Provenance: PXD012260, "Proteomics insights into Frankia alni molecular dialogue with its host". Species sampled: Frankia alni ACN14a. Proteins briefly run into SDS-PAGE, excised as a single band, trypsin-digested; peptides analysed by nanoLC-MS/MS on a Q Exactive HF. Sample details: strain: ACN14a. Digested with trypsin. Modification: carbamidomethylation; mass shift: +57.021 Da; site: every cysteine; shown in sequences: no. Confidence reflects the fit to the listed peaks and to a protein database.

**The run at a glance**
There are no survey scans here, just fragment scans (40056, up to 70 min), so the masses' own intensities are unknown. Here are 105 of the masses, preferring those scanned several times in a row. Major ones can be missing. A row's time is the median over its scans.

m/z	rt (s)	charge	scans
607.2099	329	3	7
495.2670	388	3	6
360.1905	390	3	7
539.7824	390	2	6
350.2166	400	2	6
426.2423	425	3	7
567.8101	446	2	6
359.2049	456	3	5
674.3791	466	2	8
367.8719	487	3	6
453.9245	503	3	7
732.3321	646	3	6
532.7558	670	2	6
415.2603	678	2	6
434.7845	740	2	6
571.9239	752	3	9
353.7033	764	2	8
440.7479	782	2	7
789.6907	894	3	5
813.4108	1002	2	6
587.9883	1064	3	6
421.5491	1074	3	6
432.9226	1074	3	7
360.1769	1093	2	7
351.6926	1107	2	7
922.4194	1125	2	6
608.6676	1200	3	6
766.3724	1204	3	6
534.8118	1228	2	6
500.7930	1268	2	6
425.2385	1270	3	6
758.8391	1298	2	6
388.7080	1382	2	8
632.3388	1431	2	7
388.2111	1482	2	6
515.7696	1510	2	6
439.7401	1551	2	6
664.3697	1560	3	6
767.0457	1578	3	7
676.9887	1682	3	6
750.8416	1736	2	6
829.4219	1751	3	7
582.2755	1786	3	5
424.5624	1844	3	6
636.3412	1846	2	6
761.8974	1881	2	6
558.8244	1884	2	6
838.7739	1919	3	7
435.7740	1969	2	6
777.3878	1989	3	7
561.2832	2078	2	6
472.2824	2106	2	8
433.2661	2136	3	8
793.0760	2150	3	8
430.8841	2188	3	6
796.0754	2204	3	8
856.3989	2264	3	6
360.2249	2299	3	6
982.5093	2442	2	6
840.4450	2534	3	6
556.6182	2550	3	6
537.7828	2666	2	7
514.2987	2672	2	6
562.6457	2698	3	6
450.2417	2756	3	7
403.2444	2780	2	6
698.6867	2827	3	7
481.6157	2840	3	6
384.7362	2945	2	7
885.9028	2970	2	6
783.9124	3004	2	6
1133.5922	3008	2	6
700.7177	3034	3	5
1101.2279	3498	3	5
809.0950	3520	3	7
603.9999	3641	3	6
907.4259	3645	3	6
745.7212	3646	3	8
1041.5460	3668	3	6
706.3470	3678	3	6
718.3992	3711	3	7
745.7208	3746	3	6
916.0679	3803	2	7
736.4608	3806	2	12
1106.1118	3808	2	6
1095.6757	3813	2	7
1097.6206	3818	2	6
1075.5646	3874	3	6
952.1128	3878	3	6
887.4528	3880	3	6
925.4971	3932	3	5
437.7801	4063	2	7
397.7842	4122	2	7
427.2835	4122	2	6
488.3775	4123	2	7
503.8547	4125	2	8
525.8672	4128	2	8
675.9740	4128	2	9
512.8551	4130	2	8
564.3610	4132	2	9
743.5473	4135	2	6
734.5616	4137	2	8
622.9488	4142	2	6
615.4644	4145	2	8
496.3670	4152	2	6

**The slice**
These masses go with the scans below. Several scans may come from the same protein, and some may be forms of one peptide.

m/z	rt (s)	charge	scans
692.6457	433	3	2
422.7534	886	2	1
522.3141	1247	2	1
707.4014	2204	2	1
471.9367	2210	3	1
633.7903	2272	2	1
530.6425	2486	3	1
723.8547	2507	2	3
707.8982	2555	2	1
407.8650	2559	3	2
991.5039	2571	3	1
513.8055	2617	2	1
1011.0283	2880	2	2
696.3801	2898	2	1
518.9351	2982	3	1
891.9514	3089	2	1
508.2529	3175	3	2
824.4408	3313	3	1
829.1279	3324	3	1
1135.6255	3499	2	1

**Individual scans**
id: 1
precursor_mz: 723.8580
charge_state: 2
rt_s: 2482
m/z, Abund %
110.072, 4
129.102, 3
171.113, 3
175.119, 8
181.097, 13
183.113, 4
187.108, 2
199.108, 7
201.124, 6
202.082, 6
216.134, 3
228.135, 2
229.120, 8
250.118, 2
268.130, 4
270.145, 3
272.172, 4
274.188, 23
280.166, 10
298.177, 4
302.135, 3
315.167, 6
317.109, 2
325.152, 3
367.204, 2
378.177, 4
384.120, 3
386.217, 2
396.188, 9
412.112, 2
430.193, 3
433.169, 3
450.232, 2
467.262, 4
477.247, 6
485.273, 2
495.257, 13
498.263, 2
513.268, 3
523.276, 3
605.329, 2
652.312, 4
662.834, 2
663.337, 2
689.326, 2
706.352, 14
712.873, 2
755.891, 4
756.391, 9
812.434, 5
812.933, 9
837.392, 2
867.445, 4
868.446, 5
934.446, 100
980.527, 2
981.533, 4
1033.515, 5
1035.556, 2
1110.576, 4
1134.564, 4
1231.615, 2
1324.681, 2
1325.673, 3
Peak assignments:
ion	m/z
y1 +R	175.12
y2 +V	274.19
y6	706.35
y7 +M	837.39
y8 +P	934.45
y9 +V	1033.52
y10 +T	1134.56
y11 +P	1231.62
b6	513.27
y6-NH3	689.33
b5-H2O	396.19
b6-H2O	495.26
a6	485.27
internal PT-CO	171.11
internal PT-H2O	181.10
internal TV-H2O	183.11
internal PT	199.11
internal TV	201.12
internal PTV-H2O	280.17
internal PTV	298.18
Peptide: AGSPTVPMPGYDVR (0.99)
Protein: Acetyl-CoA synthetase of the propionate catabolism operon with firefly luciferase-like ATPase domain (prpE, Q0RTP1)
Apparently also in the isolation window: LDSNIISVDVELSKEHNPR/3 at m/z 722.38, with b2 229.12, y2 272.17, y3 386.22, b4 430.19, y4 523.28, y7 867.45, y8 980.53

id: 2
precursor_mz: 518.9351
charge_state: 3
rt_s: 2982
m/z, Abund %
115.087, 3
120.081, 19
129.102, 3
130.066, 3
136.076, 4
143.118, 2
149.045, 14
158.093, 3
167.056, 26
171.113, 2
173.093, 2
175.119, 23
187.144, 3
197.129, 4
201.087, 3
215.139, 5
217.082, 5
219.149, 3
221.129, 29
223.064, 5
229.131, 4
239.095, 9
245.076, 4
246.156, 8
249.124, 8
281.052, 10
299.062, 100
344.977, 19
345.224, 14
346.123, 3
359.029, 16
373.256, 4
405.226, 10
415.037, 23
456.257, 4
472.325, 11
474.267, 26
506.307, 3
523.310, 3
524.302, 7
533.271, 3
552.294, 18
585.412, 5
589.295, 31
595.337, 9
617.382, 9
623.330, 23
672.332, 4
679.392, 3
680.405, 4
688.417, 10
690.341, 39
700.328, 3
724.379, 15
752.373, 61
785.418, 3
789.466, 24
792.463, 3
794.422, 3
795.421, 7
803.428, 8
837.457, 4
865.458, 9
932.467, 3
Peak assignments:
ion	m/z
y1 +R	175.12
y2 +A	246.16
y3 +V	345.22
y4 +E	474.27
y5 +D	589.30
y6 +T	690.34
y7 +L	803.43
y8 +E	932.47
b3 +RFT	405.23
b4 +F	552.29
b5 +A	623.33
b6 +E	752.37
b7 +L	865.46
y1-NH3	158.09
y2-NH3	229.13
y4-H2O	456.26
y6-H2O	672.33
y7-H2O	785.42
a4	524.30
a5	595.34
a6	724.38
a7	837.46
internal VA-CO	143.12
internal VA	171.11
internal AE-CO	173.09
internal LT-CO	187.14
internal LT-H2O	197.13
internal AE	201.09
internal LT	215.14
internal TD	217.08
internal FT-CO	221.13
internal DE	245.08
internal FT	249.12
internal TDE	346.12
immonium F	120.08
Peptide: RFTFAELTDEVAR (0.99)
Protein: Acetyl-CoA synthetase of the propionate catabolism operon with firefly luciferase-like ATPase domain (prpE, Q0RTP1)

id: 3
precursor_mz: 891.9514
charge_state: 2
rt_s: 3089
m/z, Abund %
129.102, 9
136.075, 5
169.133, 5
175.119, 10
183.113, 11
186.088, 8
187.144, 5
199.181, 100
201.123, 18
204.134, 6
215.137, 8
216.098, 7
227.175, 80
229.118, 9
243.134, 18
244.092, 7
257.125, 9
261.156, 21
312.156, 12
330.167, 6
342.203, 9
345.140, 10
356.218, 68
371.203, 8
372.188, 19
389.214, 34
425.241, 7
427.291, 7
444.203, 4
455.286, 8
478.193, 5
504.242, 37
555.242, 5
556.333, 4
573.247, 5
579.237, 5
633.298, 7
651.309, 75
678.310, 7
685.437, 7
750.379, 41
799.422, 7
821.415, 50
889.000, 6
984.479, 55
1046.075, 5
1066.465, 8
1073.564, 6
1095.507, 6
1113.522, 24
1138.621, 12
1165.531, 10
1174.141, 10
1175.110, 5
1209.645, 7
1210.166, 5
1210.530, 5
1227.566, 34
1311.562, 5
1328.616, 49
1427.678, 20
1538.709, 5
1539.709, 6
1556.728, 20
Peak assignments:
ion	m/z
y2 +GK	204.13
y3 +G	261.16
y4 +Q	389.21
y5 +D	504.24
y6 +F	651.31
y7 +V	750.38
y8 +A	821.42
y9 +Y	984.48
y10 +E	1113.52
y11 +N	1227.57
y12 +T	1328.62
y13 +V	1427.68
y14 +E	1556.73
b2 +II	227.18
b3 +E	356.22
b4 +V	455.29
b5 +T	556.33
b7 +NE	799.42
y1-H2O	129.10
y4-H2O	371.20
y4-NH3	372.19
y6-H2O	633.30
y10-H2O	1095.51
y11-NH3	1210.53
y14-H2O	1538.71
y14-NH3	1539.71
a2	199.18
a4	427.29
internal VT-H2O	183.11
internal QG	186.09
internal VT	201.12
internal TN	216.10
internal EV	229.12
internal IE	243.13
internal NE	244.09
internal EVT-H2O	312.16
internal EVT	330.17
internal IEV	342.20
internal TNE	345.14
internal NEYA	478.19
immonium Y	136.08
Peptide: IIEVTNEYAVFDQGGK (0.99)
Protein: DUF2510 domain-containing protein (FRAAL4219, Q0RI11)

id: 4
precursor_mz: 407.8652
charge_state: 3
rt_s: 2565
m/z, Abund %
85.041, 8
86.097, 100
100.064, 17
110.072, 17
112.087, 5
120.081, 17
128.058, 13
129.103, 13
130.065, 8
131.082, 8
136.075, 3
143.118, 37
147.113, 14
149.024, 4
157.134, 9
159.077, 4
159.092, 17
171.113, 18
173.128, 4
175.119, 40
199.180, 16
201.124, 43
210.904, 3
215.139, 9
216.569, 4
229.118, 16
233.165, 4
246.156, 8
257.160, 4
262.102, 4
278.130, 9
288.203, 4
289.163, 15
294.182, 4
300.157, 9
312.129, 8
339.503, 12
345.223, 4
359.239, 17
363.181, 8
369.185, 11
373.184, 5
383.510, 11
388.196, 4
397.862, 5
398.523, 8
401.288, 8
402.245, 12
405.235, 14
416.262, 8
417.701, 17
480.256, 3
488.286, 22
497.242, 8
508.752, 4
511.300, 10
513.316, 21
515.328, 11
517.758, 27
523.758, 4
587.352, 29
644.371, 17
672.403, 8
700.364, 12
Peak assignments: nothing assigned
Peptide: no reliable match

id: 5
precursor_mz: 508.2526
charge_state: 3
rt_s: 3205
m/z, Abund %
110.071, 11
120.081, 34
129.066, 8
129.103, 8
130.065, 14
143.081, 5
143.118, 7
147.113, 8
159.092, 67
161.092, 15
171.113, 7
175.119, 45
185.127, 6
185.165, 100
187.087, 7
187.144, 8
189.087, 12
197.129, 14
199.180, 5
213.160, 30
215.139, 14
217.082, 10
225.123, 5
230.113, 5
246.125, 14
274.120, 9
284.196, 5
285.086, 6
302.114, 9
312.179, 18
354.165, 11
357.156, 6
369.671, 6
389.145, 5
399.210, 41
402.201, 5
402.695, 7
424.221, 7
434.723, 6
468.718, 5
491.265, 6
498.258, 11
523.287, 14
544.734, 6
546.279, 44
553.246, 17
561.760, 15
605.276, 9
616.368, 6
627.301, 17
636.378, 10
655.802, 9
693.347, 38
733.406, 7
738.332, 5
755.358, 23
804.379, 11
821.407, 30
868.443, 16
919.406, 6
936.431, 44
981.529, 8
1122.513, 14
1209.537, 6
Peak assignments:
ion	m/z
y1 +R	175.12
y2 +H	312.18
y3 +S	399.21
y4 +F	546.28
y5 +F	693.35
y6 +Q	821.41
y7 +D	936.43
y7^2	468.72
y8 +W	1122.51
y8^2	561.76
y9 +S	1209.54
y9^2	605.28
y10^2 +T	655.80
b2 +VL	213.16
y6-NH3	804.38
y6-H2O^2	402.20
y6-NH3^2	402.70
y7-NH3	919.41
y8-NH3^2	553.25
a2	185.17
internal TS-CO	161.09
internal LT-CO	187.14
internal TS	189.09
internal LT-H2O	197.13
internal LT	215.14
internal SW-CO	246.13
internal SW	274.12
internal WD	302.11
internal SWD	389.15
immonium H	110.07
immonium F	120.08
immonium W	159.09
Peptide: VLTSWDQFFSHR (0.99)
Protein: DUF2510 domain-containing protein (FRAAL4219, Q0RI11)
Apparently also in the isolation window: QELAVLLQEWHR/3 at m/z 507.94, with y3 498.26, y4 627.30, y5 755.36, y6 868.44, y7 981.53

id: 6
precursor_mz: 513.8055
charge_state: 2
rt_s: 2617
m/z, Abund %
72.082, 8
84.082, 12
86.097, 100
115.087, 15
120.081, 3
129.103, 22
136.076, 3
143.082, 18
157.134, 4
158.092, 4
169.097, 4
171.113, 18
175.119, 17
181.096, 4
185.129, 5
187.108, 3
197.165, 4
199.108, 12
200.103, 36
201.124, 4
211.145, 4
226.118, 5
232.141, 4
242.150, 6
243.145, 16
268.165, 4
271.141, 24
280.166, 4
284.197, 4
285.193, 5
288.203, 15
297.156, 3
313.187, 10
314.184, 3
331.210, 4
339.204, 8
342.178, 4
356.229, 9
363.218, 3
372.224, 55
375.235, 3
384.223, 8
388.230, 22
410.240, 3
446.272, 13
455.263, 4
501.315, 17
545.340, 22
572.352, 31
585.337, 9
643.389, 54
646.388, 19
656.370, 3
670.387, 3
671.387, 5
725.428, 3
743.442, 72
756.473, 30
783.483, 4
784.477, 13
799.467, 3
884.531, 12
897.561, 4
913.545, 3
Peak assignments:
ion	m/z
y1 +R	175.12
y2 +G	232.14
y3 +V	331.21
y4 +G	388.23
y5 +L	501.32
y6 +A	572.35
y7 +A	643.39
y8 +L	756.47
y10 +GA	884.53
b2 +AA	143.08
b3 +G	200.10
b4 +A	271.14
b5 +L	384.22
b6 +A	455.26
y1-NH3	158.09
y3-NH3	314.18
a2	115.09
a4	243.15
a5	356.23
internal AL-CO	157.13
internal AL	185.13
internal GAL	242.15
internal AGAL	313.19
immonium V	72.08
immonium L/I	86.10
Peptide: AAGALAALGVGR (0.99)
Protein: Acetyl-CoA synthetase of the propionate catabolism operon with firefly luciferase-like ATPase domain (prpE, Q0RTP1)
Apparently also in the isolation window: LGIPTVATVR/2 at m/z 513.82, with b2 171.11, b3 284.20, y3 375.24, y4 446.27, y5 545.34, y6 646.39, y7 743.44, y9 913.55

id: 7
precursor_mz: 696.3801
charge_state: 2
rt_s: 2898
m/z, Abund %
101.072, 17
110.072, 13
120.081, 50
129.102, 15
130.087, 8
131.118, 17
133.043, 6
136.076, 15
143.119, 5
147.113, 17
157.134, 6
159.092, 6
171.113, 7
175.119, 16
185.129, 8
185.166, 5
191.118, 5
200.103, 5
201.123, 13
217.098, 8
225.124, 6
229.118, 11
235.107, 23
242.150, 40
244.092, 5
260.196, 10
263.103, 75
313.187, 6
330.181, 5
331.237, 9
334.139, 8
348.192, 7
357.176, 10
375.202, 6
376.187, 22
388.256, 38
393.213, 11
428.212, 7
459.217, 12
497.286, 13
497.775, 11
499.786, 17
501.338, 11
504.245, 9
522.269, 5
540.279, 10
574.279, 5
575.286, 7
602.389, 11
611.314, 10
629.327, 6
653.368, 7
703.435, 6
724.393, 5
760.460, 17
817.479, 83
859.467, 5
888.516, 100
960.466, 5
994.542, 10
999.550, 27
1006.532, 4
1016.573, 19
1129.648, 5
Peak assignments:
ion	m/z
y1 +K	147.11
y2 +I	260.20
y3 +A	331.24
y4 +G	388.26
y5 +I	501.34
y6 +T	602.39
y7 +T	703.44
y8 +G	760.46
y9 +G	817.48
y10 +A	888.52
y11 +Q	1016.57
y12 +L	1129.65
b2 +FD	263.10
b3 +L	376.19
b4 +Q	504.25
b5 +A	575.29
y1-H2O	129.10
y1-NH3	130.09
y11-NH3	999.55
y11-H2O^2	499.79
a2	235.11
a3	348.19
internal IG-CO	143.12
internal AI-CO	157.13
internal IG	171.11
internal AI	185.13
internal QA	200.10
internal DL-CO	201.12
internal DL	229.12
internal LQ	242.15
internal LQA	313.19
internal DLQ	357.18
internal DLQA	428.21
immonium Q	101.07
immonium F	120.08
Peptide: FDLQAGGTTIGAIK (0.99)
Protein: DUF2510 domain-containing protein (FRAAL4219, Q0RI11)

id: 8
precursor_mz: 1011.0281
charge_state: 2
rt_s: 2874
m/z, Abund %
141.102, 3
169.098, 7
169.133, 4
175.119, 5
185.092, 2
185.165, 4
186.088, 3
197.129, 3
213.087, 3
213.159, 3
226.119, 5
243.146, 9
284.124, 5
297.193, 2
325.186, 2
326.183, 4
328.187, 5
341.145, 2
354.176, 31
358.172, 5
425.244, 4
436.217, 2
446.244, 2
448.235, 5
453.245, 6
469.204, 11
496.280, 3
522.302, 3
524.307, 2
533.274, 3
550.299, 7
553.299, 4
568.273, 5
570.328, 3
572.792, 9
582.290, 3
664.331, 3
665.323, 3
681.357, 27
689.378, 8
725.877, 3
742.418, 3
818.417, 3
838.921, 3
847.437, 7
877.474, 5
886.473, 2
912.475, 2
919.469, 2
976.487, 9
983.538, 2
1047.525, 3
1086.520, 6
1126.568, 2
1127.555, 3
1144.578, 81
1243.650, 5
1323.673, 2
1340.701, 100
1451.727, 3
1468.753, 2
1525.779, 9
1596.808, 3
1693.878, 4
Peak assignments:
ion	m/z
y1 +R	175.12
y3 +CL	448.24
y6 +GAI	689.38
y7 +E	818.42
y8 +T	919.47
y9 +G	976.49
y10 +A	1047.53
y11 +P	1144.58
y11^2	572.79
y12 +V	1243.65
y13 +P	1340.70
y14 +Q	1468.75
y15 +G	1525.78
y16 +A	1596.81
y17 +P	1693.88
y17^2	847.44
b2 +VL	213.16
b3 +D	328.19
b4 +P	425.24
b5 +A	496.28
b6 +G	553.30
b7 +Q	681.36
b9 +PV	877.47
y11-H2O	1126.57
y11-NH3	1127.56
y13-NH3	1323.67
y14-NH3	1451.73
y14-H2O^2	725.88
y17-NH3^2	838.92
b7-NH3	664.33
a2	185.17
internal PA-CO	141.10
internal PA	169.10
internal PV-CO	169.13
internal DP-CO	185.09
internal GQ	186.09
internal PV	197.13
internal DP	213.09
internal QP	226.12
internal DPA	284.12
internal QPV	325.19
internal DPAG	341.15
internal PAGQ	354.18
internal PAGQPV	550.30
Peptide: VLDPAGQPVPAGTEGAICLR (0.99)
Protein: Acetyl-CoA synthetase of the propionate catabolism operon with firefly luciferase-like ATPase domain (prpE, Q0RTP1)

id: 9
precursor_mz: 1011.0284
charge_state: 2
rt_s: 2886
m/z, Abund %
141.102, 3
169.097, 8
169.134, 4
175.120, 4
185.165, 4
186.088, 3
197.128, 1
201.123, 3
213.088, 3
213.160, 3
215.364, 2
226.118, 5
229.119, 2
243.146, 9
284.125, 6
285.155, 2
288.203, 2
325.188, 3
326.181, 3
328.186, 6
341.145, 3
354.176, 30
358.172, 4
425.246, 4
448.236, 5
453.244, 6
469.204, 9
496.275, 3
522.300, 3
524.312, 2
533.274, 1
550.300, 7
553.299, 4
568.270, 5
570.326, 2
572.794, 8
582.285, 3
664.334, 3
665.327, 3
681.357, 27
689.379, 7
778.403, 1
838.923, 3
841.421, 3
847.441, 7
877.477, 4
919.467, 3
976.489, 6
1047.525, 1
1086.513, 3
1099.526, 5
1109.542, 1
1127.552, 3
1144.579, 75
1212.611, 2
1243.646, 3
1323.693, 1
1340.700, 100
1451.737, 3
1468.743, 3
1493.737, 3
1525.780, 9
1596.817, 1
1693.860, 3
The same precursor as scan 8 and at about the same time. The peaks in common include that scan's y11, y11^2, y12, y13, y15, y16, y17 and y17^2.
Peak assignments:
ion	m/z
y1 +R	175.12
y2 +L	288.20
y3 +C	448.24
y6 +GAI	689.38
y8 +TE	919.47
y9 +G	976.49
y10 +A	1047.53
y11 +P	1144.58
y11^2	572.79
y12 +V	1243.65
y13 +P	1340.70
y15 +GQ	1525.78
y16 +A	1596.82
y17 +P	1693.86
y17^2	847.44
b2 +VL	213.16
b3 +D	328.19
b5 +PA	496.28
b6 +G	553.30
b7 +Q	681.36
b8 +P	778.40
b9 +V	877.48
y11-NH3	1127.55
y14-NH3	1451.74
y17-NH3^2	838.92
b7-NH3	664.33
a2	185.17
internal PA-CO	141.10
internal PA	169.10
internal PV-CO	169.13
internal GQ	186.09
internal PV	197.13
internal LD-CO	201.12
internal DP	213.09
internal QP	226.12
internal LD	229.12
internal DPA	284.13
internal QPV	325.19
internal DPAG	341.15
internal PAGQ	354.18
internal PAGQPV	550.30
Peptide: VLDPAGQPVPAGTEGAICLR (0.99)
Protein: Acetyl-CoA synthetase of the propionate catabolism operon with firefly luciferase-like ATPase domain (prpE, Q0RTP1)

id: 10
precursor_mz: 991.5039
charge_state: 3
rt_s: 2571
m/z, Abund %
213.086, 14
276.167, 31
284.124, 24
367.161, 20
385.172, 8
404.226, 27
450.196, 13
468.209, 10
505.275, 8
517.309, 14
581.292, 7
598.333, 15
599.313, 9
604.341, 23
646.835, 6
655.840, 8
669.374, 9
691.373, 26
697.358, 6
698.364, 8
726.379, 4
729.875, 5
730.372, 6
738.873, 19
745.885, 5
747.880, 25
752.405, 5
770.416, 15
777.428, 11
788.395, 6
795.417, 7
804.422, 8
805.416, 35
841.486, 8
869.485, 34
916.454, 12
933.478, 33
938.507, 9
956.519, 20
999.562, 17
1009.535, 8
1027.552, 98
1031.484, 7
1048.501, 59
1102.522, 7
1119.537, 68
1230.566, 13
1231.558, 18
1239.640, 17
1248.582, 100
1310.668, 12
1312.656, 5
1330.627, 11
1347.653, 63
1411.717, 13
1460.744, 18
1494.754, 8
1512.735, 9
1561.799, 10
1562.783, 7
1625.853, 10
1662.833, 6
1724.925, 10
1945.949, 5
Peak assignments:
ion	m/z
y2 +TR	276.17
y3 +Q	404.23
y4 +L	517.31
y5 +S	604.34
y6 +S	691.37
y7 +N	805.42
y8 +Q	933.48
y9 +D	1048.50
y10 +A	1119.54
y11 +E	1248.58
y12 +V	1347.65
y13 +L	1460.74
y14 +T	1561.80
y15 +T	1662.83
y18 +PDA	1945.95
b5	598.33
b6 +A	669.37
b7 +T	770.42
b8 +V	869.49
b9 +S	956.52
b10 +A	1027.55
b12 +PD	1239.64
b13 +A	1310.67
b13^2	655.84
b14 +T	1411.72
b16 +TL	1625.85
b17 +V	1724.93
y7-NH3	788.40
y8-NH3	916.45
y9-NH3	1031.48
y10-NH3	1102.52
y11-H2O	1230.57
y11-NH3	1231.56
y12-NH3	1330.63
b7-H2O	752.41
b9-H2O	938.51
b10-H2O	1009.54
b10-H2O^2	505.28
b13-H2O^2	646.84
b14-H2O^2	697.36
b15-H2O	1494.75
b15-H2O^2	747.88
b16-H2O^2	804.42
a8	841.49
a10	999.56
internal PD	213.09
internal APD	284.12
internal PDAT	385.17
Peptide: VRQVDATVSAPDATTLVEADQNSSLQTR (0.99)
Protein: Polyketide cyclase (FRAAL0496, Q0RTD0)

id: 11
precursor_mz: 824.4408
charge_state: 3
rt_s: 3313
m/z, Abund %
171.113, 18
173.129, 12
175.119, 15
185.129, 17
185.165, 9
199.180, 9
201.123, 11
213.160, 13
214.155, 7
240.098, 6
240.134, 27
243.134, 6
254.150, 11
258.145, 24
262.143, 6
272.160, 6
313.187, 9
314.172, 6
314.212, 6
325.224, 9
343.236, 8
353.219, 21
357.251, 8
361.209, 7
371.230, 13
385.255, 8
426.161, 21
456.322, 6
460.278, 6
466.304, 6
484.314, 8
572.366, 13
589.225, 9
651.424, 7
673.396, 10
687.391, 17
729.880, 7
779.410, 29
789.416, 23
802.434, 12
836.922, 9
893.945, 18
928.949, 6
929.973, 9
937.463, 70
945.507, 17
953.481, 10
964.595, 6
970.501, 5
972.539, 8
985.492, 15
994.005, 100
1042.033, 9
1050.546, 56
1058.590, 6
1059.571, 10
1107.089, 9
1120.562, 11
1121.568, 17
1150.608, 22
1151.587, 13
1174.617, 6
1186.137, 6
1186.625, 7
Peak assignments: nothing assigned
Peptide: none found
Seems to contain ions of: VASLIISNDVLNNFPADDLQRR/3 at m/z 824.11, with b2 171.11, y1 175.12, b3 258.15, b4 371.23, b5 484.31, y4 572.37, y5 687.39, y8 970.50

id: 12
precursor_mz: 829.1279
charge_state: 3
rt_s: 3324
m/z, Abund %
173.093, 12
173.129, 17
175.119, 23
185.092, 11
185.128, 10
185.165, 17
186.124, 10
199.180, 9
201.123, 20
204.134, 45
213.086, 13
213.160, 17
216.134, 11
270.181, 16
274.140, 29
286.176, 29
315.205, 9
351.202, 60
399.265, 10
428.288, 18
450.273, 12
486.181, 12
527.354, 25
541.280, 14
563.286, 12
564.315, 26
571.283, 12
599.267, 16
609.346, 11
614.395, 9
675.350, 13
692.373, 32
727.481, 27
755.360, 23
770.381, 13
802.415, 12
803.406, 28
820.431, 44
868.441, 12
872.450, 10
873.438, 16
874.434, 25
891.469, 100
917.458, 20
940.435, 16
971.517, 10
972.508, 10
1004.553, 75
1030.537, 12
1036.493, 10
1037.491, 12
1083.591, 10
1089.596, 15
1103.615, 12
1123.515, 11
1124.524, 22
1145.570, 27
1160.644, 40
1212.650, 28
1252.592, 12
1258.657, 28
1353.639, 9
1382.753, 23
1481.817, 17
Peak assignments:
ion	m/z
y2 +GK	204.13
y3 +F	351.20
y4 +V	450.27
y5 +N	564.32
y6 +Q	692.37
y7 +Q	820.43
y8 +A	891.47
y9 +I	1004.55
y10 +V	1103.62
y11 +G	1160.64
b2 +SK	216.13
b3 +V	315.21
b4 +I	428.29
b5 +V	527.35
b6 +S	614.40
b12	1212.65
b14 +LG	1382.75
b15 +V	1481.82
y2-H2O	186.12
y6-NH3	675.35
y7-NH3	803.41
y8-NH3	874.43
internal SL-CO	173.13
internal PD-CO	185.09
internal IA	185.13
internal VI-CO	185.17
internal SL	201.12
internal PD	213.09
internal VI	213.16
internal LGV	270.18
internal PDGSE	486.18
internal PDGSEL	599.27
Peptide: SKVIVSLPDGSELGVIAQQNVFGK (0.99)
Protein: DUF2510 domain-containing protein (FRAAL4219, Q0RI11)

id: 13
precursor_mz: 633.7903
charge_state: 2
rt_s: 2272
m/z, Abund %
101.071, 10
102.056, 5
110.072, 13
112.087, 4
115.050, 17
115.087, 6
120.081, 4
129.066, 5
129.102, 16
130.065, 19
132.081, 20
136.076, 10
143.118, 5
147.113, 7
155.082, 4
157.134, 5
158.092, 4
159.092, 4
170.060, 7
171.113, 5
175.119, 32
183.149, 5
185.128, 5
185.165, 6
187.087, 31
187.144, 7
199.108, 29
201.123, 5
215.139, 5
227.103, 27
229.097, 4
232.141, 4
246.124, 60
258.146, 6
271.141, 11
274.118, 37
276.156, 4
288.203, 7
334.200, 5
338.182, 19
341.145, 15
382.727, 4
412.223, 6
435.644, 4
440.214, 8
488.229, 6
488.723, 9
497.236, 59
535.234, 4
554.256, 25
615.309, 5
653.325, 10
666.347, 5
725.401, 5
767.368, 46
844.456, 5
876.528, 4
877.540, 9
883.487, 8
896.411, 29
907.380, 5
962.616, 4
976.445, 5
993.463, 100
Peak assignments:
ion	m/z
y1 +R	175.12
y2 +Y	338.18
y4 +SE	554.26
y5 +V	653.33
y6 +N	767.37
y7 +E	896.41
y8 +P	993.46
y8^2	497.24
b2 +SW	274.12
y1-NH3	158.09
y8-NH3	976.45
y8-H2O^2	488.23
y8-NH3^2	488.72
a2	246.12
internal PE-CO	199.11
internal PE	227.10
internal PEN	341.15
internal PENV	440.21
immonium E	102.06
immonium R-NH3	112.09
immonium Y	136.08
immonium W	159.09
Peptide: SWPENVSEYR (0.99)
Protein: Polyketide cyclase (FRAAL0496, Q0RTD0)

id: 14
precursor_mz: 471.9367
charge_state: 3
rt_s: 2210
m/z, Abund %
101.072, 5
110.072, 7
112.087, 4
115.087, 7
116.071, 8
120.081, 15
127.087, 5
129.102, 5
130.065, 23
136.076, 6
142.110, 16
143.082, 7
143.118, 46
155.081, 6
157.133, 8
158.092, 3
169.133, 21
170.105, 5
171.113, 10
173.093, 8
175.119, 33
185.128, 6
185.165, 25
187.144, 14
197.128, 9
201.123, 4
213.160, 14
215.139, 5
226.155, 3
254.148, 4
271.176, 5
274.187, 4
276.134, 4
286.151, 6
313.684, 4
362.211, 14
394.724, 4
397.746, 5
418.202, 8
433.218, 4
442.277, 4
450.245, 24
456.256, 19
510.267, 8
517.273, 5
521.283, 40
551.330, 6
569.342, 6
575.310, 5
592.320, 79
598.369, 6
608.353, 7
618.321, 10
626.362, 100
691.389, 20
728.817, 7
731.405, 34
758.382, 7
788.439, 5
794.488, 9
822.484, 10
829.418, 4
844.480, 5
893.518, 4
Peak assignments:
ion	m/z
y1 +R	175.12
y3 +FQ	450.25
y4 +A	521.28
y5 +A	592.32
y6 +V	691.39
y7 +P	788.44
y7^2	394.72
b4	456.26
b5 +I	569.34
b6 +G	626.36
b6^2	313.68
b7^2 +P	362.21
b8 +V	822.48
b9 +A	893.52
y1-NH3	158.09
y2-NH3	286.15
y3-NH3	433.22
b2-NH3^2	120.08
b5-H2O	551.33
b6-H2O	608.35
a6	598.37
a8	794.49
internal AA-CO	115.09
internal GP-CO	127.09
internal AA	143.08
internal IG-CO	143.12
internal GP	155.08
internal PV-CO	169.13
internal IG	171.11
internal PV	197.13
internal GPV	254.15
internal FQ	276.13
immonium Q	101.07
immonium R-NH3	112.09
Peptide: VRAEIGPVAAFQR (0.99)
Protein: Acetyl-CoA synthetase of the propionate catabolism operon with firefly luciferase-like ATPase domain (prpE, Q0RTP1)

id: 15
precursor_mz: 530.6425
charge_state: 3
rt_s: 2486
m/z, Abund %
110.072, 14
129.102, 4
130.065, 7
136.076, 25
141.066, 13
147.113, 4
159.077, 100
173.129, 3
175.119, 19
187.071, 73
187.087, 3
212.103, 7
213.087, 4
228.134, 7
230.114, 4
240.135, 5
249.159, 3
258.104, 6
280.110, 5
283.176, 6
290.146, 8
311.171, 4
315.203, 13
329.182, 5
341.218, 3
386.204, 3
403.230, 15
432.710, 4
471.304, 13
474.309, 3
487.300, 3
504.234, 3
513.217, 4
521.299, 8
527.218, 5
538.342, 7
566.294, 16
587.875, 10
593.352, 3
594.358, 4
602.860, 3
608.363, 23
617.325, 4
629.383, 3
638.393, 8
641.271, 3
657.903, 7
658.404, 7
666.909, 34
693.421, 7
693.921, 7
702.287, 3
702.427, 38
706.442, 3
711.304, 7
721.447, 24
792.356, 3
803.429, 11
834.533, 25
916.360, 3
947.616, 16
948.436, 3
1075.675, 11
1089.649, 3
Peak assignments:
ion	m/z
y1 +K	147.11
y3 +PA	315.20
y4 +R	471.30
y5 +H	608.36
y6 +L	721.45
y7 +L	834.53
y8 +L	947.62
y8^2	474.31
y9 +Q	1075.68
y9^2	538.34
y10^2 +V	587.88
y11^2 +T	638.39
y12^2 +G	666.91
y13^2 +A	702.43
b2 +DA	187.07
y1-H2O	129.10
y12-H2O^2	657.90
y13-H2O^2	693.42
y13-NH3^2	693.92
a2	159.08
a3	230.11
internal VQ	228.13
internal TVQ-H2O	311.17
internal TVQ	329.18
internal VQL	341.22
internal GTVQ	386.20
immonium H	110.07
y12-H2O^2 M+1	658.40
Peptide: DAAGTVQLLLHRPAK (0.99)
Protein: DUF2510 domain-containing protein (FRAAL4219, Q0RI11)

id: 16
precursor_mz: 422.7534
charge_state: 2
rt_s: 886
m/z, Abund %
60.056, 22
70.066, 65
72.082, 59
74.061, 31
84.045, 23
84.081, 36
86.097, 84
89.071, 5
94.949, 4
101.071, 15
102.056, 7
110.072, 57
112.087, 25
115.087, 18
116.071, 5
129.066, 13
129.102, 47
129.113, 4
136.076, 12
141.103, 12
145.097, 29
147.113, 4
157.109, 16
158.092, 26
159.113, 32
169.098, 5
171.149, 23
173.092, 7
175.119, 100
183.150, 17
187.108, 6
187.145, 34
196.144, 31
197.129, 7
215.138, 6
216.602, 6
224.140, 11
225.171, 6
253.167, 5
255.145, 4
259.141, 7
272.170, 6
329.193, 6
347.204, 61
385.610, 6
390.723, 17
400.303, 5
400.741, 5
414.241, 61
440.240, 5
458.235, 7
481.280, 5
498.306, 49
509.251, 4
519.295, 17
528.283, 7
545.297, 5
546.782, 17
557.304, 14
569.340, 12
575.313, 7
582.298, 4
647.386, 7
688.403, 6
Peak assignments:
ion	m/z
y1 +R	175.12
y3 +AT	347.20
y5 +LD	575.31
y6 +I	688.40
b4	498.31
b5 +A	569.34
y1-H2O	157.11
y1-NH3	158.09
y2-NH3	259.14
y3-H2O	329.19
y5-H2O	557.30
b2-NH3	253.17
b4-NH3	481.28
a1	129.11
parent-NH3^2	414.24
immonium T	74.06
immonium L/I	86.10
immonium R-NH3	112.09
Peptide: RILDATR (0.99)
Protein: Acetyl-CoA synthetase of the propionate catabolism operon with firefly luciferase-like ATPase domain (prpE, Q0RTP1)

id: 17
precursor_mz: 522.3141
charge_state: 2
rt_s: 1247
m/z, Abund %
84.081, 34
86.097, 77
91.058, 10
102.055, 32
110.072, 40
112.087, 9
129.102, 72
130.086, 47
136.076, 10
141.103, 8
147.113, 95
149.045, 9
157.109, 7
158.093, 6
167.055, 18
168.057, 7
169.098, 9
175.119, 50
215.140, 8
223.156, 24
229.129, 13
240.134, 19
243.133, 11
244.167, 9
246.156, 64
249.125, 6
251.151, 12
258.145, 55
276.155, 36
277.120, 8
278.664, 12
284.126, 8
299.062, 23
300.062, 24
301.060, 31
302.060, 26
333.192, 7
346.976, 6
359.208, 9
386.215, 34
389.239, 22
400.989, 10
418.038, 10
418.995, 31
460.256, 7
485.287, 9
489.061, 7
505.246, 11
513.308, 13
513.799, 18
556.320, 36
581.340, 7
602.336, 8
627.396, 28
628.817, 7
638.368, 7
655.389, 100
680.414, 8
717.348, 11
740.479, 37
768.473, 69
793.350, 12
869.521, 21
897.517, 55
Peak assignments:
ion	m/z
y1 +K	147.11
y2 +E	276.16
y3 +L	389.24
b4	485.29
b5 +A	556.32
b5^2	278.66
b6 +V	655.39
b7 +L	768.47
b8 +E	897.52
y1-H2O	129.10
y1-NH3	130.09
y2-H2O	258.15
b6-NH3	638.37
a6	627.40
a7	740.48
a8	869.52
parent-H2O^2	513.31
parent-NH3^2	513.80
internal LE-CO	215.14
internal LE	243.13
immonium K-NH3	84.08
immonium L/I	86.10
immonium E	102.06
immonium R-NH3	112.09
Peptide: RLNTAVLEK (0.99)
Protein: Polyketide cyclase (FRAAL0496, Q0RTD0)

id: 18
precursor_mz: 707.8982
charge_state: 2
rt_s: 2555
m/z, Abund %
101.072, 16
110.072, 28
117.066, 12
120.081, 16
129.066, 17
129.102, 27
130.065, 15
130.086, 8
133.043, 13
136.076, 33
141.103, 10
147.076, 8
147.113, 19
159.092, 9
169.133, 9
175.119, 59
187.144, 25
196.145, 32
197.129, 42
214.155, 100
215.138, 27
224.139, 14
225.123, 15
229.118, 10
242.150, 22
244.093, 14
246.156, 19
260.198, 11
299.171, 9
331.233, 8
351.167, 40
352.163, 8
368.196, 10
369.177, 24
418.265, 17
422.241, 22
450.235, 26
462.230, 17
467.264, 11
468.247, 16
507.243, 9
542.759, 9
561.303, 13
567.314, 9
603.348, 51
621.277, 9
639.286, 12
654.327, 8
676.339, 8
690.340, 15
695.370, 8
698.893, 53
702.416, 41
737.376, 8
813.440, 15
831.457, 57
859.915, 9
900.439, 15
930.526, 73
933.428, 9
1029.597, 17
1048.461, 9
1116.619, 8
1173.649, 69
Peak assignments:
ion	m/z
y1 +K	147.11
y2 +L	260.20
y3 +A	331.23
y4 +S	418.27
y6 +GQ	603.35
y7 +V	702.42
y8 +E	831.46
y9 +V	930.53
y10 +V	1029.60
y11 +S	1116.62
y12 +G	1173.65
b2 +QI	242.15
b3 +G	299.17
y1-H2O	129.10
y1-NH3	130.09
y8-H2O	813.44
b2-H2O	224.14
b2-NH3	225.12
b4-H2O	368.20
b4-NH3	369.18
b5-H2O	467.26
b5-NH3	468.25
b6-NH3	567.31
b7-H2O	695.37
a1	101.07
a2	214.16
parent-H2O^2	698.89
internal VE	229.12
Peptide: QIGSVVEVGQSALK (0.99)
Protein: DUF2510 domain-containing protein (FRAAL4219, Q0RI11)

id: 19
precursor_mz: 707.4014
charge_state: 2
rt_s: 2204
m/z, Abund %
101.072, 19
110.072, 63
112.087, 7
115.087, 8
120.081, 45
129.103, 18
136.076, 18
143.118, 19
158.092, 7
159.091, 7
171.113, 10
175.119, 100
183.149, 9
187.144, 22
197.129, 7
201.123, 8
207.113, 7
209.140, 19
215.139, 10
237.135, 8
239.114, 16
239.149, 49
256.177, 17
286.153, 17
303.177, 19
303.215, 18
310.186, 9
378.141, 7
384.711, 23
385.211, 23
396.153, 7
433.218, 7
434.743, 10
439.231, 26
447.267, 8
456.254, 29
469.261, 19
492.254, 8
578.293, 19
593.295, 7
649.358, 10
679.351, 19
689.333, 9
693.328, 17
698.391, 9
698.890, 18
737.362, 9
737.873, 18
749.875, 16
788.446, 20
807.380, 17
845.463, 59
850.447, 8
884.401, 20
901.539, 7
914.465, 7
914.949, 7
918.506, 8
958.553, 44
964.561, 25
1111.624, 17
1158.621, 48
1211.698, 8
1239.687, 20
Same neutral mass as scan 14, in a different charge state and at about the same time. The peaks in common include scan 14's b4, y1 and y7.
Peak assignments:
ion	m/z
y1 +R	175.12
y2 +Q	303.18
y7	788.45
y8 +G	845.46
y9 +I	958.55
y11 +AE	1158.62
b2 +VR	256.18
b4 +AE	456.25
b9^2	447.27
b10 +A	964.56
b11 +F	1111.62
b12 +Q	1239.69
y1-NH3	158.09
y2-NH3	286.15
y3-NH3	433.22
y12-NH3^2	649.36
b2-NH3	239.15
b3-NH3	310.19
b4-NH3	439.23
a12	1211.70
parent-H2O^2	698.39
parent-NH3^2	698.89
internal IG-CO	143.12
internal IG	171.11
internal PV	197.13
immonium Q	101.07
immonium R-NH3	112.09
immonium F	120.08
Peptide: VRAEIGPVAAFQR (0.99)
Protein: Acetyl-CoA synthetase of the propionate catabolism operon with firefly luciferase-like ATPase domain (prpE, Q0RTP1)

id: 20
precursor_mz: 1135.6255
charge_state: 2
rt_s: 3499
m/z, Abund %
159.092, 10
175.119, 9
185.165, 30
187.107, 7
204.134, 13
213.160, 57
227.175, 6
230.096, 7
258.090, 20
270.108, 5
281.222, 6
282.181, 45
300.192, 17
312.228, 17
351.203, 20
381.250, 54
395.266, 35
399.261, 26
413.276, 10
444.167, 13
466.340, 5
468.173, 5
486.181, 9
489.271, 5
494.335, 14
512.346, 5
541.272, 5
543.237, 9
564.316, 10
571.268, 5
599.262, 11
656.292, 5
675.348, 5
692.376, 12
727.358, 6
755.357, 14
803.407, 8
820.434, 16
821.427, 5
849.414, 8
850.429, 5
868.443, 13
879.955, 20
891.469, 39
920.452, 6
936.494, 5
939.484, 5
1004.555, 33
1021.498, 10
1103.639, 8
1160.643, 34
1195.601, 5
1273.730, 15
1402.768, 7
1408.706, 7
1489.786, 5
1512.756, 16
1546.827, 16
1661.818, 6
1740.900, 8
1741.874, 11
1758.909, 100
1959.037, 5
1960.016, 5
Relative to scan 12, this peptide measures about 215.13 Da lighter. Recurring here: that scan's y2, y3, y5, y6, y7, y8, y9 and y11. Shifted by that mass: scan 12's b4 to 213.16 (b2 here), b5 to 312.23 (b3 here), b6 to 399.26 (b4 here).
Peak assignments:
ion	m/z
y2 +GK	204.13
y3 +F	351.20
y5 +NV	564.32
y6 +Q	692.38
y7 +Q	820.43
y8 +A	891.47
y9 +I	1004.56
y11 +GV	1160.64
y12 +L	1273.73
y13 +E	1402.77
y15 +GS	1546.83
y17 +PD	1758.91
y17^2	879.96
y18^2 +L	936.49
y19 +S	1959.04
b2 +VI	213.16
b3 +V	312.23
b4 +S	399.26
b5 +L	512.35
y2-NH3	187.11
y6-NH3	675.35
y7-NH3	803.41
y17-H2O	1740.90
y17-NH3	1741.87
b4-H2O	381.25
b5-H2O	494.34
a2	185.17
internal PDG	270.11
internal IVS-H2O	282.18
internal IVS	300.19
internal IVSL	413.28
internal PDGSE	486.18
Peptide: VIVSLPDGSELGVIAQQNVFGK (0.99)
Protein: DUF2510 domain-containing protein (FRAAL4219, Q0RI11)

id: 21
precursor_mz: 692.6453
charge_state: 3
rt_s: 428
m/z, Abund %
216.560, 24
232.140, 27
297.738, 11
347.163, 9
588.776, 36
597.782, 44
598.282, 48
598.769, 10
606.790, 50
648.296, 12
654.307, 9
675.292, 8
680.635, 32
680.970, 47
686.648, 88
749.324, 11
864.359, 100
Peak assignments: nothing assigned
Peptide: unassigned

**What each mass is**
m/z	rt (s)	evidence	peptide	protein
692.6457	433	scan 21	not assigned	-
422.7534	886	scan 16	RILDATR	prpE
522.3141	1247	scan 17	RLNTAVLEK	Polyketide cyclase (Q0RTD0)
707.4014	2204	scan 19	VRAEIGPVAAFQR	prpE
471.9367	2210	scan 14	VRAEIGPVAAFQR	prpE
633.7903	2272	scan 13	SWPENVSEYR	Polyketide cyclase (Q0RTD0)
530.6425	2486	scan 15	DAAGTVQLLLHRPAK	DUF2510 domain-containing protein (Q0RI11)
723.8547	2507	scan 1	AGSPTVPMPGYDVR	prpE
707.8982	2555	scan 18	QIGSVVEVGQSALK	DUF2510 domain-containing protein (Q0RI11)
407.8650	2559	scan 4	not assigned	-
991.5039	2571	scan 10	VRQVDATVSAPDATTLVEADQNSSLQTR	Polyketide cyclase (Q0RTD0)
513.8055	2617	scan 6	AAGALAALGVGR	prpE
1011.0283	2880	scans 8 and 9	VLDPAGQPVPAGTEGAICLR	prpE
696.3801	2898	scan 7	FDLQAGGTTIGAIK	DUF2510 domain-containing protein (Q0RI11)
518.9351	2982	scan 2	RFTFAELTDEVAR	prpE
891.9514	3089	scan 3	IIEVTNEYAVFDQGGK	DUF2510 domain-containing protein (Q0RI11)
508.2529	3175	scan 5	VLTSWDQFFSHR	DUF2510 domain-containing protein (Q0RI11)
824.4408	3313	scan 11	not assigned	-
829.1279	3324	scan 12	SKVIVSLPDGSELGVIAQQNVFGK	DUF2510 domain-containing protein (Q0RI11)
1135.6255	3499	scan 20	VIVSLPDGSELGVIAQQNVFGK	DUF2510 domain-containing protein (Q0RI11)

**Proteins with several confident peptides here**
- Scans 1, 2, 6, 8, 9, 14, 16 and 19: 6 peptides of Acetyl-CoA synthetase of the propionate catabolism operon with firefly luciferase-like ATPase domain (prpE, Q0RTP1). These scans cover residues 60-66, 111-135, 438-471 and 589-601 of its 653 residues.
- Scans 3, 5, 7, 12, 15, 18 and 20: 7 peptides of DUF2510 domain-containing protein (FRAAL4219, Q0RI11). These scans cover residues 123-152, 157-168, 173-187, 191-214 and 217-230 of its 305 residues.
- Scans 10, 13 and 17: 3 peptides of Polyketide cyclase (FRAAL0496, Q0RTD0). These scans cover residues 27-36, 59-86 and 127-135 of its 141 residues.